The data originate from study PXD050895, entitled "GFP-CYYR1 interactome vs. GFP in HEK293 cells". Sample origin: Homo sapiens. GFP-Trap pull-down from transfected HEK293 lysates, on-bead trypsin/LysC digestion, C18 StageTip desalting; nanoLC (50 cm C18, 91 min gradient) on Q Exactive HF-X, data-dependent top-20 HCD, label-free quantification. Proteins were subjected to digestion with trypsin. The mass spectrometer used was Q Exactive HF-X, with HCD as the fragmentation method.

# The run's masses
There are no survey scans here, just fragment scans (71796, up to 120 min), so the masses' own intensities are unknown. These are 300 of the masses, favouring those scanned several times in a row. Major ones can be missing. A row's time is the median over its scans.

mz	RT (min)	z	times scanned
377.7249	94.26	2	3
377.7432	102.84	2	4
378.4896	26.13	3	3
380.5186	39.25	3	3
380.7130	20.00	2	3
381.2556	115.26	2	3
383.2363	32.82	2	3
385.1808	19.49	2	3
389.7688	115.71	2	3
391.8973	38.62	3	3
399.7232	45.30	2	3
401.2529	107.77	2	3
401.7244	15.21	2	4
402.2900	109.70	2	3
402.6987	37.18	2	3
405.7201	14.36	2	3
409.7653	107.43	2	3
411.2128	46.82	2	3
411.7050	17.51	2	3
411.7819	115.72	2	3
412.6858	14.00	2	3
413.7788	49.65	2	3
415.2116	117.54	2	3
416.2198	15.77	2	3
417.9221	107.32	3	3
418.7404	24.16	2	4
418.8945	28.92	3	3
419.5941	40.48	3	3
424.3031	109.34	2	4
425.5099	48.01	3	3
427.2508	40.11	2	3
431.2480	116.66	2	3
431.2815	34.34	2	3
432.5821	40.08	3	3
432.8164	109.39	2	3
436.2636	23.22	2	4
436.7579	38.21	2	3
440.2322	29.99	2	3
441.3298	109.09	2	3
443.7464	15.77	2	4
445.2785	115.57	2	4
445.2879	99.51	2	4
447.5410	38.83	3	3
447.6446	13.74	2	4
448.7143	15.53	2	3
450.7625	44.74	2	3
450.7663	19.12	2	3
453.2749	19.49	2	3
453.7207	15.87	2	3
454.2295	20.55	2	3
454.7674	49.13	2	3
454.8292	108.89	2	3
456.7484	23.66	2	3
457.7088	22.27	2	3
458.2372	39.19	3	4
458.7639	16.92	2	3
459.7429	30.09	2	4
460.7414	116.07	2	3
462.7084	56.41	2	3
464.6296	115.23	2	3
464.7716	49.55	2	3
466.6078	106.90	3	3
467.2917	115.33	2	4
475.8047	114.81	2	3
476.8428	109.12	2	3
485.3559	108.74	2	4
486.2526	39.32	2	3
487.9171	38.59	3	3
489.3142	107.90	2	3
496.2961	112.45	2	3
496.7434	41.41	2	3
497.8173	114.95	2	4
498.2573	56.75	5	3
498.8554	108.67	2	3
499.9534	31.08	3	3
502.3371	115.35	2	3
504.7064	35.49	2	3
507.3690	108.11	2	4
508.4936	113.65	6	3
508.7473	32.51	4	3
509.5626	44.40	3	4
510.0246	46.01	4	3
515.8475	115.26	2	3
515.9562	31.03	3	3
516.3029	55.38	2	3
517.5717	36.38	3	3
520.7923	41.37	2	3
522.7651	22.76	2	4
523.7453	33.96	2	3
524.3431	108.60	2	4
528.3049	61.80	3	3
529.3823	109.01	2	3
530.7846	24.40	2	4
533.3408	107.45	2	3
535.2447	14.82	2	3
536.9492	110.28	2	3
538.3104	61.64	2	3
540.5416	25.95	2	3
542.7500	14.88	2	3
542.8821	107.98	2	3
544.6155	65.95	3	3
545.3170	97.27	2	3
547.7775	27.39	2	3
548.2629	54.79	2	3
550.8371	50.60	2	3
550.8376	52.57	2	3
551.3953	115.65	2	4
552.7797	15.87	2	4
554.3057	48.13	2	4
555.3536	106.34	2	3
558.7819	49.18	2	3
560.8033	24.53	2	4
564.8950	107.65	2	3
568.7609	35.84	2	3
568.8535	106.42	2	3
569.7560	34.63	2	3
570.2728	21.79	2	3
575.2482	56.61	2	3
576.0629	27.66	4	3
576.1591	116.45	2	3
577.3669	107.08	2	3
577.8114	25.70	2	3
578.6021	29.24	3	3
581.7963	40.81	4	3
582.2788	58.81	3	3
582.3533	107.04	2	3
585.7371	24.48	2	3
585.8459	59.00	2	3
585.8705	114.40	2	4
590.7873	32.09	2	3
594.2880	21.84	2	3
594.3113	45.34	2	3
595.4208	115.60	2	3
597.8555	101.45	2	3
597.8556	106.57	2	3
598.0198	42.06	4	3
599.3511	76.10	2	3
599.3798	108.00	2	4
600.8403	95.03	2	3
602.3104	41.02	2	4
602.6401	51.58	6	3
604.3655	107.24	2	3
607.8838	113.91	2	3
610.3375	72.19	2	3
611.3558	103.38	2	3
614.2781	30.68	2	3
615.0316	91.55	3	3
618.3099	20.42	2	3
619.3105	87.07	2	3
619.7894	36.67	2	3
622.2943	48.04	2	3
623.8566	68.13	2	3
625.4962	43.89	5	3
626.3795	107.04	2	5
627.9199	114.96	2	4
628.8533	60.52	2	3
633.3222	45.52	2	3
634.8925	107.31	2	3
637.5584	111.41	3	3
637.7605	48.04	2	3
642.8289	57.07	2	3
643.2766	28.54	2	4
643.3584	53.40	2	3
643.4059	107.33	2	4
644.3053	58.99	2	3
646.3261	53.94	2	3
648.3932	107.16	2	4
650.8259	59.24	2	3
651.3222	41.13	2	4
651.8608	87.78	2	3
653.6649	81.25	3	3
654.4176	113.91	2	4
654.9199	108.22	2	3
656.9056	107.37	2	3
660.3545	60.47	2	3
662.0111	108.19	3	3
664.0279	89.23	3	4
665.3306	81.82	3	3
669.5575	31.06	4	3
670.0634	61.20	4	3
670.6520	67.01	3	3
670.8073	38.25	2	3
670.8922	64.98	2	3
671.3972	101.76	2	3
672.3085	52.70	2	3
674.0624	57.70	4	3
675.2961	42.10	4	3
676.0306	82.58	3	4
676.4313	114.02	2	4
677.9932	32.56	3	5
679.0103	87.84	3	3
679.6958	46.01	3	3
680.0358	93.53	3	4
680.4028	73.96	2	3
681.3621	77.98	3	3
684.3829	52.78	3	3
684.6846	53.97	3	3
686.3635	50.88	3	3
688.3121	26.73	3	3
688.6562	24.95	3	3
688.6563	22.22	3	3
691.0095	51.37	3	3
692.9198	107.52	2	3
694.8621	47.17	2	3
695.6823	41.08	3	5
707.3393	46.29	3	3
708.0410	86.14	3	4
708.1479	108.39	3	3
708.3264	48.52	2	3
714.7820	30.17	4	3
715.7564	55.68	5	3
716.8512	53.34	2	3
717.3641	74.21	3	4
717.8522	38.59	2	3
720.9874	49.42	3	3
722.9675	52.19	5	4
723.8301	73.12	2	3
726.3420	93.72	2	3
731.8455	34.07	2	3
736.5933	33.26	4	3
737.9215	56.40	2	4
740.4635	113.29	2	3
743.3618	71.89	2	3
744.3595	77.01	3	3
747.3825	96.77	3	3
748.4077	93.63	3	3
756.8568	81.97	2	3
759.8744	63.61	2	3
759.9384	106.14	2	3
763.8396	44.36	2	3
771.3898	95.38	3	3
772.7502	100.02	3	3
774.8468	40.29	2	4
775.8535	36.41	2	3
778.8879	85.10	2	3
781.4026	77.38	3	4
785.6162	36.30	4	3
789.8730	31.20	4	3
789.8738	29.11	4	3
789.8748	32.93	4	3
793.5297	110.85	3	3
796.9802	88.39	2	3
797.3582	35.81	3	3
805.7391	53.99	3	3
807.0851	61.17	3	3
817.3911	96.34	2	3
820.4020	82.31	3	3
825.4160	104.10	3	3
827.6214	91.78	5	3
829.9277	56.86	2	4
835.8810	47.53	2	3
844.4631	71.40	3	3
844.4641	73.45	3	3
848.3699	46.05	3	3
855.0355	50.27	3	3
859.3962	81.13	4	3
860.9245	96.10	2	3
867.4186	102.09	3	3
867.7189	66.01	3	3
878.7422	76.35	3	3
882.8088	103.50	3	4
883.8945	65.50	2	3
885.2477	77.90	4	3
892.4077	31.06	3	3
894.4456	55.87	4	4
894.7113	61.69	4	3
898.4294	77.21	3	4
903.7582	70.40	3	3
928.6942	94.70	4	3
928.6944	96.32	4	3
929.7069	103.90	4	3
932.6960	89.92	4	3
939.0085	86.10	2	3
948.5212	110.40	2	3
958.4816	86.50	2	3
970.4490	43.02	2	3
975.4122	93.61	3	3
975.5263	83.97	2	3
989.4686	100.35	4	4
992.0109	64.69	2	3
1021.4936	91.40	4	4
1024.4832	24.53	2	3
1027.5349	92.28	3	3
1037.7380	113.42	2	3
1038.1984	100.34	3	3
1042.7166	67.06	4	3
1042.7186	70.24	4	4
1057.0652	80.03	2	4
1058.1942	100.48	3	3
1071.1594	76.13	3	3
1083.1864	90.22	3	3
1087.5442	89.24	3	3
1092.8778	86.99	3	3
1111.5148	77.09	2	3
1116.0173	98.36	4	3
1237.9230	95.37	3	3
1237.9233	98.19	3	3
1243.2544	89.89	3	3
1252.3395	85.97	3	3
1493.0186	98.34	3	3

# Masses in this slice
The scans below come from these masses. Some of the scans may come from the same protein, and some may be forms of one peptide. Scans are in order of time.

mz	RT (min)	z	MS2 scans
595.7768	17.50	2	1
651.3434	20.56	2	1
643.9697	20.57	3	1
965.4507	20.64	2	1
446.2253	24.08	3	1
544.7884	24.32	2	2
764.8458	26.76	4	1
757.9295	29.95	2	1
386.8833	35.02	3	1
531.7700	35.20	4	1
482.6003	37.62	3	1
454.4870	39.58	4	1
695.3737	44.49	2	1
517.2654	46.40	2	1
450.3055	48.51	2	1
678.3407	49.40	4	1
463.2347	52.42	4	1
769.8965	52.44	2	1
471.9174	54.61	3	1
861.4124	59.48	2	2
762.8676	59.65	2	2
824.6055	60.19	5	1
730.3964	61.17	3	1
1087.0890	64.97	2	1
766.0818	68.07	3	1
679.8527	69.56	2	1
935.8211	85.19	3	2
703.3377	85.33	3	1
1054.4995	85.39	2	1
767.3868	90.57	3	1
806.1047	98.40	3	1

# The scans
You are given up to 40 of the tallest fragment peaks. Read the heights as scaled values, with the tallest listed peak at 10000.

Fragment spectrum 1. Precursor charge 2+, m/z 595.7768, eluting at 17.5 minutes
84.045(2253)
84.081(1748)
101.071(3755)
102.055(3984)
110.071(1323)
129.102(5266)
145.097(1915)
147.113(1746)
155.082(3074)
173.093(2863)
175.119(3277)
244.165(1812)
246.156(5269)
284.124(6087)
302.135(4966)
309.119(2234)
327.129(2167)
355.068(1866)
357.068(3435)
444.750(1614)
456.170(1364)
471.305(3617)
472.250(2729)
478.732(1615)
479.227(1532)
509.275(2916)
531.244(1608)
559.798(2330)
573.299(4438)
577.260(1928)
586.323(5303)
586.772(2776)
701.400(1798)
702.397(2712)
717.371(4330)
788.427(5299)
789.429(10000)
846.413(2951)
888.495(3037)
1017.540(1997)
Assignments: [(147.113, "y1 +K"), (244.165, "y2 +P"), (471.305, "y4 +AR"), (717.371, "y6 +MD"), (846.413, "y7 +E"), (129.102, "y1-H2O"), (478.732, "y8-H2O(2+)"), (479.227, "y8-NH3(2+)"), (327.129, "b3-H2O"), (456.170, "b4-H2O"), (102.055, "a1"), (586.772, "p-H2O(2+)"), (84.045, "Imm-E-H2O"), (84.081, "Imm-K-NH3"), (101.071, "Imm-Q")]
Peptide call: ESQEMDARPK
Match probability: 0.99
Alternative assignments: -
Protein: Adaptin ear-binding coat-associated protein 1 (NECAP1, Q8NC96)
Looks chimeric with: ATEVSKTPEAR (2+), giving b2 173.093, y1 175.119, y2 246.156, b3 302.135, y4 472.250, y5 573.299, y7 788.427

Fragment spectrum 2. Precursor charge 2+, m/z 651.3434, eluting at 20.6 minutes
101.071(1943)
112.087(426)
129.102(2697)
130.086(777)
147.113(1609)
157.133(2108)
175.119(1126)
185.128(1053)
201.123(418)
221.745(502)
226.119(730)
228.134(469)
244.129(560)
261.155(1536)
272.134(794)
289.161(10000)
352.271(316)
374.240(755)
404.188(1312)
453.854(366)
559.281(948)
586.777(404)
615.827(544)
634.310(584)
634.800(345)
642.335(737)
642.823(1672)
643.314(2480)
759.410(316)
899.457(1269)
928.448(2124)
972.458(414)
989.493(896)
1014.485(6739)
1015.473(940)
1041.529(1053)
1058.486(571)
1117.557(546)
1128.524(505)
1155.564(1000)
Assignments: [(147.113, "y1 +K"), (261.155, "y2 +N"), (374.240, "y3 +L"), (759.410, "y6 +RND"), (989.493, "y8 +TE"), (1117.557, "y9 +Q"), (559.281, "y9(2+)"), (615.827, "y10(2+) +L"), (185.128, "b2 +AL"), (928.448, "b8"), (1041.529, "b9 +L"), (1155.564, "b10 +N"), (129.102, "y1-H2O"), (130.086, "y1-NH3"), (244.129, "y2-NH3"), (157.133, "a2"), (642.335, "p-H2O(2+)"), (642.823, "p-NH3(2+)"), (101.071, "Imm-Q"), (112.087, "Imm-R-NH3")]
Peptide call: ALQTERNDLNK
Match probability: 0.99
Alternative assignments: -
Protein: Alpha-taxilin (TXLNA, P40222)

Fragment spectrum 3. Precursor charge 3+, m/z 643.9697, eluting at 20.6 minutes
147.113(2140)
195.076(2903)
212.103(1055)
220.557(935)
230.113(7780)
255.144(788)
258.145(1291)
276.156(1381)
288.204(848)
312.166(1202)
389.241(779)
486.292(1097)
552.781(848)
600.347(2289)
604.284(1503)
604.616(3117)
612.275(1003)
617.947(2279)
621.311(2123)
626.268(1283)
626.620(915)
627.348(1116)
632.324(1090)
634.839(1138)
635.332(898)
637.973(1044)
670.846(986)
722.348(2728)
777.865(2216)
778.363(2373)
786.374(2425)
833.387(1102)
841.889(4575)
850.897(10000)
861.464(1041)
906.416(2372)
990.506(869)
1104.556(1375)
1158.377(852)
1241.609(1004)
Assignments: [(147.113, "y1 +K"), (276.156, "y2 +E"), (389.241, "y3 +L"), (632.324, "y5 +NE"), (861.464, "y7 +TK"), (990.506, "y8 +E"), (1104.556, "y9 +N"), (552.781, "y9(2+)"), (1241.609, "y10 +H"), (621.311, "y10(2+)"), (670.846, "y11(2+) +V"), (722.348, "y12(2+) +C"), (786.374, "y13(2+) +Q"), (850.897, "y14(2+) +E"), (230.113, "b2 +TQ"), (258.145, "y2-H2O"), (777.865, "y13-NH3(2+)"), (841.889, "y14-H2O(2+)"), (906.416, "y15-NH3(2+)"), (212.103, "b2-H2O"), (637.973, "p-H2O(3+)"), (778.363, "y13-NH3(2+) 13C")]
Peptide call: TQEQCVHNETKNELEK
Match probability: 0.99
Alternative assignments: -
Protein: Dynamin-like GTPase OPA1, mitochondrial (OPA1, O60313)

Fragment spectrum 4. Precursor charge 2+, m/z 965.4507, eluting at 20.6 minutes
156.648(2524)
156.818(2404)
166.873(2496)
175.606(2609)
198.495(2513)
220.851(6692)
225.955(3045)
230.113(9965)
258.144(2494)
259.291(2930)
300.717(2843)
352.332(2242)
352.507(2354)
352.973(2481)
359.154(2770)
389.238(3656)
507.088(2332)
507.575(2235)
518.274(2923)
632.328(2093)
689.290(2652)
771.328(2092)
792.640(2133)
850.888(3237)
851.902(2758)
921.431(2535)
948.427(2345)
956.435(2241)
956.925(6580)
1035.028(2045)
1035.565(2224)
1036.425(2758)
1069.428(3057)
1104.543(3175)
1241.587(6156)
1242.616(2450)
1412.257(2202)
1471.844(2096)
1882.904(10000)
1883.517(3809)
Same neutral mass as scan 3, at another charge and at about the same time. Recurring here: scan 3's b2, y3, y5, y9, y10 and y14(2+).
Assignments: [(389.238, "y3 +LEK"), (518.274, "y4 +E"), (632.328, "y5 +N"), (1104.543, "y9"), (1241.587, "y10 +H"), (850.888, "y14(2+)"), (230.113, "b2 +TQ"), (359.154, "b3 +E"), (689.290, "b6 +QCV"), (1069.428, "b9 +HNE"), (771.328, "b13(2+)"), (258.144, "y2-H2O"), (956.435, "p-H2O(2+)"), (956.925, "p-NH3(2+)")]
Peptide call: TQEQCVHNETKNELEK
Match probability: 0.99
Alternative assignments: -
Protein: Dynamin-like GTPase OPA1, mitochondrial (OPA1, O60313)

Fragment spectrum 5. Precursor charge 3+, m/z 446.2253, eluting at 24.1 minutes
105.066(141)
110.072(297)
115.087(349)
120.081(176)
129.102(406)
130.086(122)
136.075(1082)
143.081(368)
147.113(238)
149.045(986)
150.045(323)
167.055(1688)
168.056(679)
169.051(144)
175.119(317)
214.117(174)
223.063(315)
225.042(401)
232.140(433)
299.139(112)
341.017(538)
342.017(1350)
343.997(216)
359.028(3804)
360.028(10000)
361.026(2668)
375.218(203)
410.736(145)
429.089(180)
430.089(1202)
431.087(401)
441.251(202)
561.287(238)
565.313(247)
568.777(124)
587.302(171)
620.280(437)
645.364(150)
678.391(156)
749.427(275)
Assignments: [(175.119, "y1 +R"), (645.364, "y5"), (441.251, "y7(2+) +HV"), (587.302, "y9(2+) +YE"), (299.139, "a2"), (110.072, "Imm-H"), (136.075, "Imm-Y")]
Peptide call: YYEHVDINKR
Match probability: 0.75
Alternative assignments: anything else (prob. 0.25)
Protein: AP-4 complex subunit sigma-1 (AP4S1, Q9Y587), if the peptide is right

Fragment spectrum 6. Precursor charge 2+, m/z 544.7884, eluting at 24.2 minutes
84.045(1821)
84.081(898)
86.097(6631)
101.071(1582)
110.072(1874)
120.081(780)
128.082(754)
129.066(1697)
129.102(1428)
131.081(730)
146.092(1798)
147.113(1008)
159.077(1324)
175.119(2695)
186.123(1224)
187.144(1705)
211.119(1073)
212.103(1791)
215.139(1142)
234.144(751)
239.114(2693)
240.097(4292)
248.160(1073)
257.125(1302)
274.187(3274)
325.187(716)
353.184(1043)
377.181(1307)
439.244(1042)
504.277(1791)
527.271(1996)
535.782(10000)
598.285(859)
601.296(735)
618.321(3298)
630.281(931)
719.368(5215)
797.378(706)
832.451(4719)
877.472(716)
Assignments: [(175.119, "y1 +R"), (274.187, "y2 +V"), (504.277, "y4 +TE"), (618.321, "y5 +N"), (719.368, "y6 +T"), (832.451, "y7 +L"), (257.125, "b2 +QQ"), (601.296, "y5-NH3"), (239.114, "b2-H2O"), (240.097, "b2-NH3"), (353.184, "b3-NH3"), (797.378, "b7-H2O"), (101.071, "a1"), (535.782, "p-H2O(2+)"), (187.144, "internal LT-CO"), (215.139, "internal LT"), (84.045, "Imm-E-H2O"), (86.097, "Imm-L/I")]
Peptide call: QQLTNTEVR
Match probability: 0.99
Alternative assignments: -
Protein: Dynamin-like GTPase OPA1, mitochondrial (OPA1, O60313)

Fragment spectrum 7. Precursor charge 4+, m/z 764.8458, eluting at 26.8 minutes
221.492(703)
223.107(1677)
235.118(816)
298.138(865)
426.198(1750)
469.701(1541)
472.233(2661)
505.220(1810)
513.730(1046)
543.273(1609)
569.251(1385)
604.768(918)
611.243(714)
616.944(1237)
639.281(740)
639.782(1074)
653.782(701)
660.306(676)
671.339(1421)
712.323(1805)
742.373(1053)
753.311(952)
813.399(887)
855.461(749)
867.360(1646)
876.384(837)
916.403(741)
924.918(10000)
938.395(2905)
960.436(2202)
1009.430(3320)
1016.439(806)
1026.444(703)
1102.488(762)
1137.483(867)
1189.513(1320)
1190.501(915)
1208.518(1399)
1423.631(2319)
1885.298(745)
Assignments: [(472.233, "y4"), (543.273, "y5 +A"), (671.339, "y6 +Q"), (742.373, "y7 +A"), (813.399, "y8 +A"), (1102.488, "y11 +SSD"), (1189.513, "y12 +S"), (1423.631, "y14 +PH"), (712.323, "y14(2+)"), (876.384, "y17(2+) +AEQ"), (924.918, "y18(2+) +P"), (616.944, "y18(3+)"), (960.436, "y19(2+) +A"), (867.360, "b9"), (938.395, "b10 +A"), (469.701, "b10(2+)"), (1009.430, "b11 +A"), (505.220, "b11(2+)"), (1137.483, "b12 +Q"), (569.251, "b12(2+)"), (1208.518, "b13 +A"), (604.768, "b13(2+)"), (916.403, "y18-NH3(2+)"), (1190.501, "b13-H2O"), (235.118, "internal PH"), (298.138, "internal PAE"), (426.198, "internal PAEQ"), (611.243, "internal PHSSSD"), (660.306, "internal PAEQPH")]
Peptide call: AGQPHSSSDAAQAPAEQPHSSSDAAQAPCPR
Match probability: 0.90
Alternative assignments: -
Protein: DNA-3-methyladenine glycosylase (MPG, P29372)

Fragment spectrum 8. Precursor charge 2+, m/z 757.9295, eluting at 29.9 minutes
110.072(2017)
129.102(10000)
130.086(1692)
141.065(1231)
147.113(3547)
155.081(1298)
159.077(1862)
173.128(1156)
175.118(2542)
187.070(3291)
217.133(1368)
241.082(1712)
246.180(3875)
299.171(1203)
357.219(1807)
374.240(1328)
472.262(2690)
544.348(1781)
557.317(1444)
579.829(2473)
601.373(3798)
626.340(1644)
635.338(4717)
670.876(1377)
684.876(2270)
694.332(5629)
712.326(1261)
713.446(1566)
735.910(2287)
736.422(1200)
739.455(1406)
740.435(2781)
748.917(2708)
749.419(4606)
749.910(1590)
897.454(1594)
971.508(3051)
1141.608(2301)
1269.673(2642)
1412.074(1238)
Assignments: [(147.113, "y1 +K"), (246.180, "y2 +V"), (374.240, "y3 +Q"), (544.348, "y5 +GL"), (579.829, "y10(2+)"), (357.219, "b3 +TVR"), (971.508, "b8"), (1141.608, "b10 +GL"), (1269.673, "b11 +Q"), (635.338, "b11(2+)"), (684.876, "b12(2+) +V"), (129.102, "y1-H2O"), (130.086, "y1-NH3"), (626.340, "b11-H2O(2+)"), (173.128, "a2"), (748.917, "p-H2O(2+)"), (749.419, "p-NH3(2+)"), (159.077, "internal EG-CO"), (187.070, "internal EG"), (299.171, "internal GLQ")]
Peptide call: TVRDKELEGLQVK
Match probability: 0.90
Alternative assignments: -
Protein: Alpha-taxilin (TXLNA, P40222)

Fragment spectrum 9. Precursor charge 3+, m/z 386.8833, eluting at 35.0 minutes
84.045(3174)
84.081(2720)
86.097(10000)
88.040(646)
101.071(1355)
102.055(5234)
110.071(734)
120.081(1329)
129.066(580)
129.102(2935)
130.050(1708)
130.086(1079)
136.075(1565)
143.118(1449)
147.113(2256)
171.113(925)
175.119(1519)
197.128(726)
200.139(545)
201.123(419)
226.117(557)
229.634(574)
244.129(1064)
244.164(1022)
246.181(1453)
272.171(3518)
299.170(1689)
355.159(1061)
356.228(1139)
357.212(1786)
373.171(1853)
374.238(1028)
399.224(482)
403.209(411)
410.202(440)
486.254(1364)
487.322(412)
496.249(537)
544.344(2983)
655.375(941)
Relative to scan 8, the neutral mass is about 356.22 Da lighter. The peaks in common include that scan's y1, y2, y3 and y5.
Assignments: [(147.113, "y1 +K"), (246.181, "y2 +V"), (374.238, "y3 +Q"), (487.322, "y4 +L"), (244.164, "y4(2+)"), (544.344, "y5 +G"), (244.129, "b2 +DK"), (373.171, "b3 +E"), (486.254, "b4 +L"), (129.102, "y1-H2O"), (130.086, "y1-NH3"), (356.228, "y3-H2O"), (357.212, "y3-NH3"), (655.375, "y6-H2O"), (226.117, "b2-H2O"), (355.159, "b3-H2O"), (88.040, "a1"), (143.118, "internal GL-CO"), (171.113, "internal GL"), (299.170, "internal GLQ"), (84.045, "Imm-E-H2O"), (84.081, "Imm-K-NH3"), (86.097, "Imm-L/I"), (101.071, "Imm-Q"), (102.055, "Imm-E")]
Peptide call: DKELEGLQVK
Match probability: 0.99
Alternative assignments: -
Protein: Alpha-taxilin (TXLNA, P40222)

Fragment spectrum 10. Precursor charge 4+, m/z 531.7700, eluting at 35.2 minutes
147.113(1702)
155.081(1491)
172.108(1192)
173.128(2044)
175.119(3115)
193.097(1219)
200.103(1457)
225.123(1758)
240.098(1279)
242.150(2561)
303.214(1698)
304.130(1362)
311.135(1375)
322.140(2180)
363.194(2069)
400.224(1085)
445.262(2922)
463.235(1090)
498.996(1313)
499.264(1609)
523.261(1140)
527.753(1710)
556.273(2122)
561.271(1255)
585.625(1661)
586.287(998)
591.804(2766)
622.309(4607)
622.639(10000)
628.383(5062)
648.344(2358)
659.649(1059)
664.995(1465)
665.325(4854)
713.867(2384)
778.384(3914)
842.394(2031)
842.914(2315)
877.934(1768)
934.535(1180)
Assignments: [(175.119, "y1 +R"), (363.194, "y5(2+)"), (463.235, "y7(2+) +AE"), (527.753, "y8(2+) +E"), (591.804, "y9(2+) +K"), (648.344, "y10(2+) +L"), (713.867, "y11(2+) +M"), (778.384, "y12(2+) +E"), (877.934, "y14(2+) +AQ"), (585.625, "y14(3+)"), (242.150, "b2 +LQ"), (842.914, "b14(2+)"), (225.123, "b2-NH3")]
Peptide call: LQQAQEMLKEAEERHQR
Match probability: 0.99
Alternative assignments: -
Protein: Alpha-taxilin (TXLNA, P40222)

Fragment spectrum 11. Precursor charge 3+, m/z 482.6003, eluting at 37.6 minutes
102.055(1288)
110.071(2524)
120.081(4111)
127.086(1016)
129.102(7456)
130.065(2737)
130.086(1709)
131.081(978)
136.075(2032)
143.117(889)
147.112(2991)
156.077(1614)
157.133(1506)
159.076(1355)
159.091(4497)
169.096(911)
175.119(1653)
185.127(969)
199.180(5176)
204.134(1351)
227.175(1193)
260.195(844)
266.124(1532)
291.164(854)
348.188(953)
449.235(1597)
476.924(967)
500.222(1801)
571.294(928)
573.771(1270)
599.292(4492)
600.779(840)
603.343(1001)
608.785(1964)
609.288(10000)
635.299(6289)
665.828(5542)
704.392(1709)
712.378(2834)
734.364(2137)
Assignments: [(147.112, "y1 +K"), (603.343, "y5"), (704.392, "y6 +T"), (129.102, "y1-H2O"), (130.086, "y1-NH3"), (169.096, "b2-NH3"), (476.924, "p-NH3(3+)"), (159.091, "Imm-W")]
Peptide call: KGIAWWTDKNVK
Match probability: 0.90
Alternative assignments: -
Protein: Cell cycle control protein 50A (TMEM30A, Q9NV96)

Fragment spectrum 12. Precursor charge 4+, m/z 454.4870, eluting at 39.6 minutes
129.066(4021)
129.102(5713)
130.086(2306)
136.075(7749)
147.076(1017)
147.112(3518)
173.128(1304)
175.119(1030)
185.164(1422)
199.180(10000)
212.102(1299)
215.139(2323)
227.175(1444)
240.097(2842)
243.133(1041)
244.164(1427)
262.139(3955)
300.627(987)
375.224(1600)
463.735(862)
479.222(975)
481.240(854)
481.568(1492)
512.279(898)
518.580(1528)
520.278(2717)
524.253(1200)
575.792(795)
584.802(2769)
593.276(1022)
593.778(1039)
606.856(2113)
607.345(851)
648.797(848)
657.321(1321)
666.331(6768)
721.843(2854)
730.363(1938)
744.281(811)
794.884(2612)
Assignments: [(147.112, "y1 +K"), (262.139, "y2 +D"), (375.224, "y3 +I"), (512.279, "y4 +H"), (463.735, "y7(2+) +REE"), (520.278, "y8(2+) +L"), (584.802, "y9(2+) +E"), (666.331, "y10(2+) +Y"), (730.363, "y11(2+) +Q"), (794.884, "y12(2+) +E"), (227.175, "b2 +LI"), (129.102, "y1-H2O"), (130.086, "y1-NH3"), (575.792, "y9-H2O(2+)"), (657.321, "y10-H2O(2+)"), (721.843, "y11-NH3(2+)"), (199.180, "a2"), (215.139, "internal IE-CO"), (243.133, "internal IE"), (136.075, "Imm-Y")]
Peptide call: LIEQYELREEHIDK
Match probability: 0.99
Alternative assignments: -
Protein: Alpha-taxilin (TXLNA, P40222)

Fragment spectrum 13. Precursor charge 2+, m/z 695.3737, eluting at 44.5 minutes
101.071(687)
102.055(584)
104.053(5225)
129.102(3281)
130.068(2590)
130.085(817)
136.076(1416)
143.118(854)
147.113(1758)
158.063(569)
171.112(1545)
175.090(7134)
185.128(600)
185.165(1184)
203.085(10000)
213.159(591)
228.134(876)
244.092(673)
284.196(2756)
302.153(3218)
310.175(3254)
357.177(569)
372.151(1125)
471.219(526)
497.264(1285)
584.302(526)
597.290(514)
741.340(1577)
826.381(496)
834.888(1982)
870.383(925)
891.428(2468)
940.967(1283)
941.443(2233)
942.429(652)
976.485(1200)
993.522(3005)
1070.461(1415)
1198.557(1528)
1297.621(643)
Assignments: [(185.128, "b2 +AL"), (102.055, "Imm-E"), (104.053, "Imm-M")]
Peptide call: ALLEMAEEKTVR
Match probability: 0.50
Alternative assignments: anything else (prob. 0.50)
Protein: Alpha-taxilin (TXLNA, P40222), if the peptide is right
Looks chimeric with: MAVLNEQVKEAEGSSAEYK (3+), giving y1 147.113, b2 203.085, b3 302.153, y2 310.175, y5 597.290, y7 741.340, y8 870.383, y10 1070.461, y11 1198.557, y12 1297.621

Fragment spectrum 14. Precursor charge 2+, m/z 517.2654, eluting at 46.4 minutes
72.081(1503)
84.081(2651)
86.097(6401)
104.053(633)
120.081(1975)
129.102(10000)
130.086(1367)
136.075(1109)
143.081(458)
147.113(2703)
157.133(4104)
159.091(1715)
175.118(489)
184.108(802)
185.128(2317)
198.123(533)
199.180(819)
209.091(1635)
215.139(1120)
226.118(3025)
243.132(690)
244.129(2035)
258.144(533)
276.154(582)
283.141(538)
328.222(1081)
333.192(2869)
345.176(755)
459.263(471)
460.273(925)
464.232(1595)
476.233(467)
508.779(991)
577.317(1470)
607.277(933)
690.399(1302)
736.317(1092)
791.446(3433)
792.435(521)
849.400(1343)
Assignments: [(147.113, "y1 +K"), (276.154, "y2 +E"), (476.233, "y4 +AE"), (607.277, "y5 +M"), (736.317, "y6 +E"), (849.400, "y7 +L"), (185.128, "b2 +AL"), (129.102, "y1-H2O"), (130.086, "y1-NH3"), (258.144, "y2-H2O"), (157.133, "a2"), (84.081, "Imm-K-NH3"), (86.097, "Imm-L/I"), (104.053, "Imm-M")]
Peptide call: ALLEMAEEK
Match probability: 0.99
Alternative assignments: -
Protein: Alpha-taxilin (TXLNA, P40222)
Looks chimeric with: DKTIIMWK (2+), giving b2 244.129, y2 333.192, b3 345.176, y3 464.232, y4 577.317, y5 690.399, y6 791.446

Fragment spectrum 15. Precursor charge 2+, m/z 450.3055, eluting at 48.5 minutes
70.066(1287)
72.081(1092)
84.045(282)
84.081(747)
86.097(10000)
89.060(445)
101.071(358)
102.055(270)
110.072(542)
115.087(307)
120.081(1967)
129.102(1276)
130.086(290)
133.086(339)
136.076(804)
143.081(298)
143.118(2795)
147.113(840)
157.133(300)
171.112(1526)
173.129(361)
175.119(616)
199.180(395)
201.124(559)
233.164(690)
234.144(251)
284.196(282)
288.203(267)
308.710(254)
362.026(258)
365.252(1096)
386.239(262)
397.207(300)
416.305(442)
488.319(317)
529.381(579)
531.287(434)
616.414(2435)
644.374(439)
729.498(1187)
Assignments: [(147.113, "y1 +K"), (529.381, "y4 +ILR"), (616.414, "y5 +S"), (308.710, "y5(2+)"), (729.498, "y6 +L"), (365.252, "y6(2+)"), (171.112, "b2 +GL"), (284.196, "b3 +L"), (129.102, "y1-H2O"), (130.086, "y1-NH3"), (143.118, "a2"), (173.129, "internal LS-CO"), (201.124, "internal LS"), (84.081, "Imm-K-NH3"), (86.097, "Imm-L/I")]
Peptide call: GLLSILRK
Match probability: 0.90
Alternative assignments: GLLSRLLK (prob. 0.10)
Protein: ADP-ribosylation factor-like protein 3 (ARL3, P36405)

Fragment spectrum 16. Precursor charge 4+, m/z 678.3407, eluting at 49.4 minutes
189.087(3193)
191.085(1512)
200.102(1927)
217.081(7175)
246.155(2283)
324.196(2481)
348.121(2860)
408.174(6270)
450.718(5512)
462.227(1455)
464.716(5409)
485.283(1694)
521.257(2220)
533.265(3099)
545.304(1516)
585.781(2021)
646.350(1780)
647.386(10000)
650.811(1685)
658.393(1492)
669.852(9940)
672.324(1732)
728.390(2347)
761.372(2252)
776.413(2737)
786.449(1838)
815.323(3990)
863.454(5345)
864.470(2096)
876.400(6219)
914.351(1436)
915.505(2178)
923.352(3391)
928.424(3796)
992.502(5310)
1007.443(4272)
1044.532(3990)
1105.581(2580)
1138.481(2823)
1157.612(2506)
Assignments: no ion series assigned
Peptide call: no peptide assigned
Some peaks fit a peptide that may have been co-isolated: SEMMDDLATDAR (2+), giving b2 217.081, y2 246.155, b3 348.121, y4 462.227, y5 533.265, y6 646.350, y8 876.400, y9 1007.443, y10 1138.481

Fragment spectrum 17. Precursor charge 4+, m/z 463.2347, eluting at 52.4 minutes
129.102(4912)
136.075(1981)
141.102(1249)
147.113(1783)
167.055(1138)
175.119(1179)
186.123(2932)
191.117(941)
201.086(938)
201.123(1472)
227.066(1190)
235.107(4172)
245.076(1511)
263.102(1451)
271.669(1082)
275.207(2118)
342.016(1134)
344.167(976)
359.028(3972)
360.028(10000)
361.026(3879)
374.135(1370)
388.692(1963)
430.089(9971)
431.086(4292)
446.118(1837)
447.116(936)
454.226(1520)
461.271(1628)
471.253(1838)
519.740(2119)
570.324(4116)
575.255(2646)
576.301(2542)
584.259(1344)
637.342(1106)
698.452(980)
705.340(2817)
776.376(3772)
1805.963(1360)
Assignments: [(147.113, "y1 +K"), (275.207, "y2 +K"), (461.271, "y4 +GE"), (576.301, "y5 +D"), (705.340, "y6 +E"), (776.376, "y7 +A"), (388.692, "y7(2+)"), (519.740, "y9(2+) +DF"), (584.259, "y10(2+) +E"), (471.253, "b4"), (570.324, "b5 +V"), (129.102, "y1-H2O"), (344.167, "y6-H2O(2+)"), (575.255, "y10-H2O(2+)"), (454.226, "b4-NH3"), (186.123, "a2")]
Peptide call: NVKEVLEDFAEDGEKK
Match probability: 0.99
Alternative assignments: -
Protein: Dynamin-like GTPase OPA1, mitochondrial (OPA1, O60313)

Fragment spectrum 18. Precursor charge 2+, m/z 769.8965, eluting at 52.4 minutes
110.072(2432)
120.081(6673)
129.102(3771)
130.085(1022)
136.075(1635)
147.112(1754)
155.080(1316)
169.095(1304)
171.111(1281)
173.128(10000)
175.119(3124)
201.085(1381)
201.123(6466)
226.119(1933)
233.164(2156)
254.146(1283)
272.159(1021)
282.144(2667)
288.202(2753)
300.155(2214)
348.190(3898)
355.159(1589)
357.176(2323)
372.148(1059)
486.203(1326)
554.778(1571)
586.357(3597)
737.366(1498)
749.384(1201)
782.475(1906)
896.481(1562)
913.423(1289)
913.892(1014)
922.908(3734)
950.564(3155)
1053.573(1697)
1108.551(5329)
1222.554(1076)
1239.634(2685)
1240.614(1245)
Assignments: [(147.112, "y1 +K"), (586.357, "y5"), (782.475, "y7 +PV"), (950.564, "y9 +PA"), (1053.573, "y10 +C"), (1239.634, "y12 +GE"), (201.085, "b2 +[+42.0106]-AS"), (300.155, "b3 +V"), (357.176, "b4 +G"), (129.102, "y1-H2O"), (130.085, "y1-NH3"), (282.144, "b3-H2O"), (272.159, "a3")]
Peptide call: [+42.0106]-ASVGECPAPVPVKDK
Match probability: 0.99
Alternative assignments: -
Protein: ATP synthase F(0) complex subunit f, mitochondrial (ATP5MF, P56134)

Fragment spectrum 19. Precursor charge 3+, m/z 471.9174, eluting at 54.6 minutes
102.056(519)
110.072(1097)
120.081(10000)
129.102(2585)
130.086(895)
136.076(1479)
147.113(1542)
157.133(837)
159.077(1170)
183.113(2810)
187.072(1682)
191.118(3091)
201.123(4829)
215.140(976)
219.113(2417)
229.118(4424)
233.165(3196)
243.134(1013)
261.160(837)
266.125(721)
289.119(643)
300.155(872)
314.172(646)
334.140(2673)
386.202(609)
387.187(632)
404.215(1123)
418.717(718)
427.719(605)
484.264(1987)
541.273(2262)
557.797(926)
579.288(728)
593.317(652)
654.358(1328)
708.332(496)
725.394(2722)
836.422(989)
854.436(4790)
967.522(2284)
Assignments: [(147.113, "y1 +K"), (404.215, "y3 +QE"), (541.273, "y4 +H"), (654.358, "y5 +L"), (725.394, "y6 +A"), (854.436, "y7 +E"), (427.719, "y7(2+)"), (967.522, "y8 +I"), (484.264, "y8(2+)"), (557.797, "y9(2+) +F"), (593.317, "y10(2+) +A"), (229.118, "b2 +LD"), (300.155, "b3 +A"), (129.102, "y1-H2O"), (130.086, "y1-NH3"), (386.202, "y3-H2O"), (387.187, "y3-NH3"), (836.422, "y7-H2O"), (418.717, "y7-H2O(2+)"), (201.123, "a2"), (159.077, "internal DA-CO"), (187.072, "internal DA"), (191.118, "internal AF-CO"), (215.140, "internal IE-CO"), (219.113, "internal AF"), (233.165, "internal FI-CO"), (243.134, "internal IE"), (261.160, "internal FI"), (266.125, "internal HQ"), (314.172, "internal IEA"), (334.140, "internal DAF"), (102.056, "Imm-E"), (110.072, "Imm-H"), (120.081, "Imm-F")]
Peptide call: LDAFIEALHQEK
Match probability: 0.99
Alternative assignments: -
Protein: Dynamin-like GTPase OPA1, mitochondrial (OPA1, O60313)

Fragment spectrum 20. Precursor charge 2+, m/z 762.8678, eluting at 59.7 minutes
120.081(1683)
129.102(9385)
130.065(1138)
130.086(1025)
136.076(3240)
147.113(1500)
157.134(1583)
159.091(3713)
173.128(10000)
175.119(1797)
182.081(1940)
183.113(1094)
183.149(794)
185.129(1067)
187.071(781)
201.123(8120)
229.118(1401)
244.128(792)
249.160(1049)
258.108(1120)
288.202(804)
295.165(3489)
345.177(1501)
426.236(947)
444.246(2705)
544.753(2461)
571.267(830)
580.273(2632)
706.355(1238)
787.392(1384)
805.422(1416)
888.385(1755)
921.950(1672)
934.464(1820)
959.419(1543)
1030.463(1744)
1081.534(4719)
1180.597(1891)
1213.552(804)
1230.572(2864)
Assignments: [(182.081, "y1 +Y"), (295.165, "y2 +I"), (201.123, "b2 +SI"), (787.392, "b7"), (544.753, "b9(2+) +WD"), (580.273, "b10(2+) +A"), (1230.572, "b11 +A"), (183.113, "b2-H2O"), (571.267, "b10-H2O(2+)"), (1213.552, "b11-NH3"), (173.128, "a2"), (157.134, "internal AI-CO"), (185.129, "internal AI"), (187.071, "internal DA"), (244.128, "internal DK"), (258.108, "internal DAA"), (444.246, "internal ISDK"), (136.076, "Imm-Y"), (159.091, "Imm-W")]
Peptide call: SISDKQQWDAAIY
Match probability: 0.99
Alternative assignments: -
Protein: Dynamin-like GTPase OPA1, mitochondrial (OPA1, O60313)

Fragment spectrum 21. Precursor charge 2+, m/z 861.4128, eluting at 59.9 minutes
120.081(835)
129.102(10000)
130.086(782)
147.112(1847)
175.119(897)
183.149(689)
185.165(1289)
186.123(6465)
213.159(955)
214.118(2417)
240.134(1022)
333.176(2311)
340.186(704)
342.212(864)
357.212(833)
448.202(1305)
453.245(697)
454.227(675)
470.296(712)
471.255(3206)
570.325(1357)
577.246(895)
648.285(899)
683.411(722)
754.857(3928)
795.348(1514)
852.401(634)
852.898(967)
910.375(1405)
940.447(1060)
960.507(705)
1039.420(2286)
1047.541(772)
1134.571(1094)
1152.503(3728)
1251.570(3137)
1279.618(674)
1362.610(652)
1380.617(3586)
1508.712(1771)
Relative to scan 17, the neutral mass is about 128.10 Da lighter. Shared peaks include that scan's b4, b5 and y1. Shifted by that mass: scan 17's y4 to 333.176 (y3 here), y5 to 448.202 (y4 here), y6 to 577.246 (y5 here), y7 to 648.285 (y6 here).
Assignments: [(147.112, "y1 +K"), (333.176, "y3 +GE"), (448.202, "y4 +D"), (577.246, "y5 +E"), (648.285, "y6 +A"), (795.348, "y7 +F"), (910.375, "y8 +D"), (1039.420, "y9 +E"), (1152.503, "y10 +L"), (1251.570, "y11 +V"), (1380.617, "y12 +E"), (1508.712, "y13 +K"), (754.857, "y13(2+)"), (214.118, "b2 +NV"), (342.212, "b3 +K"), (471.255, "b4 +E"), (570.325, "b5 +V"), (683.411, "b6 +L"), (129.102, "y1-H2O"), (130.086, "y1-NH3"), (1362.610, "y12-H2O"), (453.245, "b4-H2O"), (454.227, "b4-NH3"), (186.123, "a2"), (852.401, "p-H2O(2+)"), (852.898, "p-NH3(2+)"), (185.165, "internal VL-CO"), (213.159, "internal VL"), (357.212, "internal VKE"), (470.296, "internal KEVL"), (120.081, "Imm-F")]
Peptide call: NVKEVLEDFAEDGEK
Match probability: 0.99
Alternative assignments: -
Protein: Dynamin-like GTPase OPA1, mitochondrial (OPA1, O60313)

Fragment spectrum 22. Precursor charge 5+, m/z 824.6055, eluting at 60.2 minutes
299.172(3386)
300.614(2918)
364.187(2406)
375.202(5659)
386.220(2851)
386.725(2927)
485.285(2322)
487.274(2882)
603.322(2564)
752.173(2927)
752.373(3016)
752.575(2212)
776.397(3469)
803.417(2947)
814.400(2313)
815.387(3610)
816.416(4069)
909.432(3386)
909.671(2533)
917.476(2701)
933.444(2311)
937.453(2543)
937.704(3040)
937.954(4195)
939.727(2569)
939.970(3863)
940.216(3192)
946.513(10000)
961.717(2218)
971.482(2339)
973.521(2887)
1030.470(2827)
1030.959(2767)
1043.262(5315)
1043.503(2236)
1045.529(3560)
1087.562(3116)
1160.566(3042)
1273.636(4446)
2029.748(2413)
Assignments: [(973.521, "y8"), (487.274, "y8(2+)"), (1087.562, "y9 +N"), (364.187, "b3 +LYS"), (933.444, "b9"), (971.482, "y17-H2O(2+)")]
Peptide call: LYSPQESGALYPHDTHLLHNTSQVDVENPDLEKFPK
Match probability: 0.60
Alternative assignments: anything else (prob. 0.40)
Protein: Bifunctional peptidase and arginyl-hydroxylase JMJD5 (KDM8, Q8N371), if the peptide is right

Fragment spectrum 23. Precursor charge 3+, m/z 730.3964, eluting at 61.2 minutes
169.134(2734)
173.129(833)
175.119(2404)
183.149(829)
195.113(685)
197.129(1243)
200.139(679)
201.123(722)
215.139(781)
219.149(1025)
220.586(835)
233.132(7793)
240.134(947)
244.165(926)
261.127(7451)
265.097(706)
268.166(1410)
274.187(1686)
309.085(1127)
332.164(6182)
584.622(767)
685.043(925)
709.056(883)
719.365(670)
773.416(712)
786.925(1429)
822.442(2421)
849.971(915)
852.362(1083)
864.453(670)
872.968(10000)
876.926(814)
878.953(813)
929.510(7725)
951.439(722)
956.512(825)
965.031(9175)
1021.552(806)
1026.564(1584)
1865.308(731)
Compared with scan 6, the neutral mass is about 1100.61 Da heavier. Recurring here: scan 6's y1, y2 and y6.
Assignments: [(175.119, "y1 +R"), (274.187, "y2 +V"), (719.365, "y6"), (786.925, "y13(2+)"), (822.442, "y14(2+) +A"), (872.968, "y15(2+) +T"), (929.510, "y16(2+) +I"), (965.031, "y17(2+) +A"), (261.127, "b2 +M[+15.9949]L"), (332.164, "b3 +A"), (864.453, "y15-NH3(2+)"), (956.512, "y17-NH3(2+)"), (197.129, "b2-CH4SO"), (268.166, "b3-CH4SO"), (233.132, "a2"), (215.139, "internal IT")]
Peptide call: M[+15.9949]LAITANTLRQQLTNTEVR
Match probability: 0.99
Alternative assignments: -
Protein: Dynamin-like GTPase OPA1, mitochondrial (OPA1, O60313)

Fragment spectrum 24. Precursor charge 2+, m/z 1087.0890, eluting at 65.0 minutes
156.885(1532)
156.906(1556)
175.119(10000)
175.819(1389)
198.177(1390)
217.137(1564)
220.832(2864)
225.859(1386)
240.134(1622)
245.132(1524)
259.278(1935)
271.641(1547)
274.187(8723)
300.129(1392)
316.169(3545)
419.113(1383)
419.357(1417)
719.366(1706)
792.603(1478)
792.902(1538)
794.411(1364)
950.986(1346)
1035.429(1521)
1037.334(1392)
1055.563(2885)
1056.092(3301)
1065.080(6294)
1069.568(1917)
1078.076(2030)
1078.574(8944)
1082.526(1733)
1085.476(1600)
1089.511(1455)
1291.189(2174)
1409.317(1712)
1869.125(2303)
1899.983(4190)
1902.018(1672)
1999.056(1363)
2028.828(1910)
Against scan 23, the neutral mass is about 16.00 Da lighter. Recurring here: scan 23's y1, y2 and y6.
Assignments: [(175.119, "y1 +R"), (274.187, "y2 +V"), (719.366, "y6"), (245.132, "b2 +ML"), (316.169, "b3 +A"), (1899.983, "b17"), (1999.056, "b18 +V"), (217.137, "a2"), (1078.076, "p-H2O(2+)"), (1078.574, "p-NH3(2+)")]
Peptide call: MLAITANTLRQQLTNTEVR
Match probability: 0.90
Alternative assignments: -
Protein: Dynamin-like GTPase OPA1, mitochondrial (OPA1, O60313)

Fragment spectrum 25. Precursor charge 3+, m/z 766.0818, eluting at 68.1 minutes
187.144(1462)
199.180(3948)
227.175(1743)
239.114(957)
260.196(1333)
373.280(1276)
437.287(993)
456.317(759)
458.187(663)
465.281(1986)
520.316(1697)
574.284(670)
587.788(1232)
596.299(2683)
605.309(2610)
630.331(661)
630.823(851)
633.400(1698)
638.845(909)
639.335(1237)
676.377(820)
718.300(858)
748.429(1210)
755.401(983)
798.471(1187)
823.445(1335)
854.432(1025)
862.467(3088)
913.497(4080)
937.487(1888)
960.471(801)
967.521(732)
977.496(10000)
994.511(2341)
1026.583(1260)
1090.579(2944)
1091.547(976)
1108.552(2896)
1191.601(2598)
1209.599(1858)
Assignments: [(854.432, "y7"), (967.521, "y8 +I"), (755.401, "b6"), (1090.579, "y18-NH3(2+)")]
Peptide call: VREIQEKLDAFIEALHQEK
Match probability: 0.60
Alternative assignments: anything else (prob. 0.40)
Protein: Dynamin-like GTPase OPA1, mitochondrial (OPA1, O60313), if the peptide is right
Looks chimeric with: IITHPNFNGNTLDNDIM[+15.9949]LIK (3+), giving b2 227.175, y2 260.196, y3 373.280, b4 465.281, y4 520.316, y5 633.400, b6 676.377, y6 748.429, b7 823.445, y7 862.467, b8 937.487, y8 977.496, b9 994.511, b10 1108.552, b11 1209.599

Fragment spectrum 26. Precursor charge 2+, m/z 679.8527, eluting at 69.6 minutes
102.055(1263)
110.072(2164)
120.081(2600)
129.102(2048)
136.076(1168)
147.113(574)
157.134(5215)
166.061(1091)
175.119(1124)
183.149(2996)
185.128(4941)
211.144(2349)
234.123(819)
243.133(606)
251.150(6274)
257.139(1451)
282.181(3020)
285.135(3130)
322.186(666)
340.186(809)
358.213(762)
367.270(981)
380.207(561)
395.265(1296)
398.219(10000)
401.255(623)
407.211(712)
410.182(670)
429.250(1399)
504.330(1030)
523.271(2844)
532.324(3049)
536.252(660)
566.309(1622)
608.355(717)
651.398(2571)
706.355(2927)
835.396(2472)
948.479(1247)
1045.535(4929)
Assignments: [(175.119, "y1 +R"), (407.211, "y3 +TM"), (536.252, "y4 +E"), (706.355, "y6 +GL"), (835.396, "y7 +E"), (948.479, "y8 +L"), (1045.535, "y9 +P"), (523.271, "y9(2+)"), (185.128, "b2 +AL"), (157.134, "a2"), (340.186, "internal LEP"), (102.055, "Imm-E")]
Peptide call: ALEPLEGLETMR
Match probability: 0.99
Alternative assignments: -
Protein: DNA-3-methyladenine glycosylase (MPG, P29372)

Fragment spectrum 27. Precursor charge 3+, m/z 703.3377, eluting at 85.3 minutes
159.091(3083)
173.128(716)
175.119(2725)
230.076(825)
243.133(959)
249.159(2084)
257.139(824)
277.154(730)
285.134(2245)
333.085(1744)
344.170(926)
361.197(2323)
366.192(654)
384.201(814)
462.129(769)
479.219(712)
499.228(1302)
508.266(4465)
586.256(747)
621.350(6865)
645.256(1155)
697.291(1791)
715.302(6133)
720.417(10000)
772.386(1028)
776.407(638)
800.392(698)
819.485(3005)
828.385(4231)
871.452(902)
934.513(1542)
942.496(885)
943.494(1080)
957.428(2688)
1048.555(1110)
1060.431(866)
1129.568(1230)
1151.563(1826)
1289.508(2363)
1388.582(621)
Assignments: [(175.119, "y1 +R"), (361.197, "y2 +W"), (508.266, "y3 +F"), (621.350, "y4 +L"), (720.417, "y5 +V"), (819.485, "y6 +V"), (934.513, "y7 +D"), (1048.555, "y8 +N"), (1151.563, "y9 +C"), (285.134, "b2 +HF"), (384.201, "b3 +V"), (499.228, "b4 +D"), (586.256, "b5 +S"), (715.302, "b6 +E"), (828.385, "b7 +L"), (957.428, "b8 +E"), (479.219, "b8(2+)"), (1060.431, "b9 +C"), (1289.508, "b11 +ND"), (645.256, "b11(2+)"), (1388.582, "b12 +V"), (344.170, "y2-NH3"), (366.192, "b3-H2O"), (697.291, "b6-H2O"), (257.139, "a2"), (800.392, "a7"), (230.076, "internal ND"), (243.133, "internal EL"), (333.085, "internal CND"), (462.129, "internal ECND"), (159.091, "Imm-W")]
Peptide call: HFVDSELECNDVVLFWR
Match probability: 0.99
Alternative assignments: -
Protein: Dynamin-like GTPase OPA1, mitochondrial (OPA1, O60313)

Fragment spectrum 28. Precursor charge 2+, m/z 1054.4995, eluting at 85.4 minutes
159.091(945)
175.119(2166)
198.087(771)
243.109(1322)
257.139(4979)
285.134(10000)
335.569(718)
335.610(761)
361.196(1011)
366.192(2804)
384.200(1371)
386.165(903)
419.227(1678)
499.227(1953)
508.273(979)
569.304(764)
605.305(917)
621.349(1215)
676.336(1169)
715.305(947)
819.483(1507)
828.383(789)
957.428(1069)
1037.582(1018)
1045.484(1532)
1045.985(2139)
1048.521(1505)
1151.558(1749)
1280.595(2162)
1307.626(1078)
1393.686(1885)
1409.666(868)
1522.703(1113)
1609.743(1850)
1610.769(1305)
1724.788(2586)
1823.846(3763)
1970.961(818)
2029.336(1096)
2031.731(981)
Same neutral mass as scan 27, at another charge and at about the same time. Shared peaks include that scan's b6, b7, b8, y1, y2, y4, y6 and y9.
Assignments: [(175.119, "y1 +R"), (361.196, "y2 +W"), (621.349, "y4 +LF"), (819.483, "y6 +VV"), (1151.558, "y9 +CND"), (1280.595, "y10 +E"), (1393.686, "y11 +L"), (1609.743, "y13 +SE"), (1724.788, "y14 +D"), (1823.846, "y15 +V"), (285.134, "b2 +HF"), (384.200, "b3 +V"), (499.227, "b4 +D"), (715.305, "b6 +SE"), (828.383, "b7 +L"), (957.428, "b8 +E"), (366.192, "b3-H2O"), (257.139, "a2"), (1045.484, "p-H2O(2+)"), (1045.985, "p-NH3(2+)"), (159.091, "Imm-W")]
Peptide call: HFVDSELECNDVVLFWR
Match probability: 0.99
Alternative assignments: -
Protein: Dynamin-like GTPase OPA1, mitochondrial (OPA1, O60313)

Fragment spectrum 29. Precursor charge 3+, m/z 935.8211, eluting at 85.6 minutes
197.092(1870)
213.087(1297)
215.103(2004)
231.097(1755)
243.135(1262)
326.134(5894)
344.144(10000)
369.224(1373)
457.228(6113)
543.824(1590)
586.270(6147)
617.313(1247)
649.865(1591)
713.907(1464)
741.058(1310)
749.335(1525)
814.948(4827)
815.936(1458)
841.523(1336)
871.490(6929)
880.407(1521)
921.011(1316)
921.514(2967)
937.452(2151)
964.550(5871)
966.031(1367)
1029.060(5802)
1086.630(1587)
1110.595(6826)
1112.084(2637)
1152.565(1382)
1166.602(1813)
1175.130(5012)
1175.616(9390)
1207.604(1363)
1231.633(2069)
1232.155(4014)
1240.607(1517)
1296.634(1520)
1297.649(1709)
Assignments: [(369.224, "y3 +PPR"), (1086.630, "y9"), (543.824, "y9(2+)"), (649.865, "y11(2+) +PD"), (713.907, "y12(2+) +K"), (814.948, "y14(2+) +CV"), (871.490, "y15(2+) +L"), (964.550, "y17(2+) +SV"), (1029.060, "y18(2+) +E"), (1110.595, "y19(2+) +Y"), (215.103, "b2 +[+42.0106]-AT"), (344.144, "b3 +E"), (457.228, "b4 +L"), (586.270, "b5 +E"), (749.335, "b6 +Y"), (1166.602, "y20-NH3(2+)"), (197.092, "b2-H2O"), (326.134, "b3-H2O"), (213.087, "internal PD"), (231.097, "internal TE"), (243.135, "internal EL")]
Peptide call: [+42.0106]-ATELEYESVLCVKPDVSVYRIPPR
Match probability: 0.99
Alternative assignments: -
Protein: Adaptin ear-binding coat-associated protein 1 (NECAP1, Q8NC96)

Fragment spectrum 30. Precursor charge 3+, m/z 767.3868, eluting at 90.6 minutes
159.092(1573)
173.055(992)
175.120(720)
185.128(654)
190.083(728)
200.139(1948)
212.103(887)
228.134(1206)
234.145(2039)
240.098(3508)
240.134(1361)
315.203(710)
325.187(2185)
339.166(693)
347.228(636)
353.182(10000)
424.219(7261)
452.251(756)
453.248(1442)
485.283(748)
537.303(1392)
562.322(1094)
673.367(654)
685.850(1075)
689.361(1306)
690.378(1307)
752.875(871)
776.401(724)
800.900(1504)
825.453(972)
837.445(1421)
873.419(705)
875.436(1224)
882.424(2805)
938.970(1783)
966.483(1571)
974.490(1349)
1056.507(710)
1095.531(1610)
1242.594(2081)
Assignments: [(234.145, "y2 +SK"), (347.228, "y3 +L"), (562.322, "y5 +NT"), (690.378, "y6 +Q"), (837.445, "y7 +F"), (966.483, "y8 +E"), (1095.531, "y9 +E"), (1242.594, "y10 +F"), (685.850, "y11(2+) +K"), (800.900, "y13(2+) +TE"), (882.424, "y14(2+) +Y"), (938.970, "y15(2+) +L"), (974.490, "y16(2+) +A"), (240.098, "b2 +[-17.0265]-QQ"), (353.182, "b3 +L"), (424.219, "b4 +A"), (537.303, "b5 +L"), (873.419, "y14-H2O(2+)"), (212.103, "a2"), (325.187, "a3"), (185.128, "internal LA")]
Peptide call: [-17.0265]-QQLALYTEKFEEFQNTLSK
Match probability: 0.99
Alternative assignments: -
Protein: Alpha-taxilin (TXLNA, P40222)

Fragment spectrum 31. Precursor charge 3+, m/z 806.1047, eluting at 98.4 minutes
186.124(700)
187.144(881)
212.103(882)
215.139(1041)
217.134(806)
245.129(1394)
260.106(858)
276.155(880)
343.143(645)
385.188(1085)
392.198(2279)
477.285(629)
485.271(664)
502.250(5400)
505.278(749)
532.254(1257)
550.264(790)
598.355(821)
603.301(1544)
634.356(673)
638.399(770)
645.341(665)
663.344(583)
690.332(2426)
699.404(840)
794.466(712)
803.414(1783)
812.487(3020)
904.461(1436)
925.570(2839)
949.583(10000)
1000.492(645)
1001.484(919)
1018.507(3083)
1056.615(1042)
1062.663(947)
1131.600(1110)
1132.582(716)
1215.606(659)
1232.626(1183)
Assignments: [(276.155, "y2 +EK"), (502.250, "y4 +PE"), (603.301, "y5 +T"), (690.332, "y6 +S"), (803.414, "y7 +L"), (904.461, "y8 +T"), (1018.507, "y9 +N"), (1232.626, "y11 +TL"), (485.271, "b5"), (598.355, "b6 +I"), (699.404, "b7 +T"), (812.487, "b8 +L"), (925.570, "b9 +L"), (1056.615, "b10 +M"), (1000.492, "y9-H2O"), (1001.484, "y9-NH3"), (1215.606, "y11-NH3"), (634.356, "b12-H2O(2+)"), (186.124, "internal GK"), (187.144, "internal IT-CO"), (215.139, "internal IT"), (260.106, "internal MQ")]
Peptide call: GLGKEITLLMQTLNTLSTPEEK
Match probability: 0.99
Alternative assignments: -
Protein: Alpha-taxilin (TXLNA, P40222)
Looks chimeric with: SAPFFIPTIPGLVPR (2+), giving b5 550.264, y6 638.399, y9 949.583, y10 1062.663

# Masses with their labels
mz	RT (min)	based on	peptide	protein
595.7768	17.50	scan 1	ESQEMDARPK	NECAP1
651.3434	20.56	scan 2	ALQTERNDLNK	TXLNA
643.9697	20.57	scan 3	TQEQCVHNETKNELEK	OPA1
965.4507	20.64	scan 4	TQEQCVHNETKNELEK	OPA1
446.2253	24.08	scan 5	YYEHVDINKR (uncertain)	AP4S1, if the peptide is right
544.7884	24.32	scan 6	QQLTNTEVR	OPA1
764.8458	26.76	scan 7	AGQPHSSSDAAQAPAEQPHSSSDAAQAPCPR	MPG
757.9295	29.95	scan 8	TVRDKELEGLQVK	TXLNA
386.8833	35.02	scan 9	DKELEGLQVK	TXLNA
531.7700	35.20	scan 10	LQQAQEMLKEAEERHQR	TXLNA
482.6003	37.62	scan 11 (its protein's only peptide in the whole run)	KGIAWWTDKNVK	TMEM30A (rests on one peptide)
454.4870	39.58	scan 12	LIEQYELREEHIDK	TXLNA
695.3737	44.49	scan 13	ALLEMAEEKTVR (only a guess)	TXLNA, if the peptide is right
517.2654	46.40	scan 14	ALLEMAEEK	TXLNA
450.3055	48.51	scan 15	GLLSILRK	ARL3
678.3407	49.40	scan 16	not assigned	-
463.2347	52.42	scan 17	NVKEVLEDFAEDGEKK	OPA1
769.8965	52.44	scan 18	[+42.0106]-ASVGECPAPVPVKDK	ATP5MF
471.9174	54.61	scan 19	LDAFIEALHQEK	OPA1
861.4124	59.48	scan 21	NVKEVLEDFAEDGEK	OPA1
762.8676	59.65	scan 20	SISDKQQWDAAIY	OPA1
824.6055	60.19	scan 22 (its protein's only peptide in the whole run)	LYSPQESGALYPHDTHLLHNTSQVDVENPDLEKFPK (uncertain)	KDM8, if the peptide is right (rests on one peptide)
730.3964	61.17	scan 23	M[+15.9949]LAITANTLRQQLTNTEVR	OPA1
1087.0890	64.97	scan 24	MLAITANTLRQQLTNTEVR	OPA1
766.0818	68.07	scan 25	VREIQEKLDAFIEALHQEK (uncertain)	OPA1, if the peptide is right
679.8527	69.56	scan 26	ALEPLEGLETMR	MPG
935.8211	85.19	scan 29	[+42.0106]-ATELEYESVLCVKPDVSVYRIPPR	NECAP1
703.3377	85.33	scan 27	HFVDSELECNDVVLFWR	OPA1
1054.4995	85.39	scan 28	HFVDSELECNDVVLFWR	OPA1
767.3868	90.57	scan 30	[-17.0265]-QQLALYTEKFEEFQNTLSK	TXLNA
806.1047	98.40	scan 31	GLGKEITLLMQTLNTLSTPEEK	TXLNA

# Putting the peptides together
- Scans 1 and 29: 2 peptides of Adaptin ear-binding coat-associated protein 1 (NECAP1, Q8NC96). These scans cover residues 2-25 and 139-148 of its 275 residues.
- Scans 2, 8, 9, 10, 12, 14, 30 and 31: 8 peptides of Alpha-taxilin (TXLNA, P40222). These scans cover residues 167-188, 312-325, 341-357, 385-403, 442-463 and 473-483 of its 546 residues. Scan 13 may belong here too.
- Scans 3, 4, 6, 17, 19, 20, 21, 23, 24, 27 and 28: 8 peptides of Dynamin-like GTPase OPA1, mitochondrial (OPA1, O60313). These scans cover residues 734-746, 782-797, 866-882, 886-904, 909-924 and 949-960 of its 960 residues. Scan 25 may belong here too.
- Scans 7 and 26: 2 peptides of DNA-3-methyladenine glycosylase (MPG, P29372). These scans cover residues 28-58 and 183-194 of its 298 residues.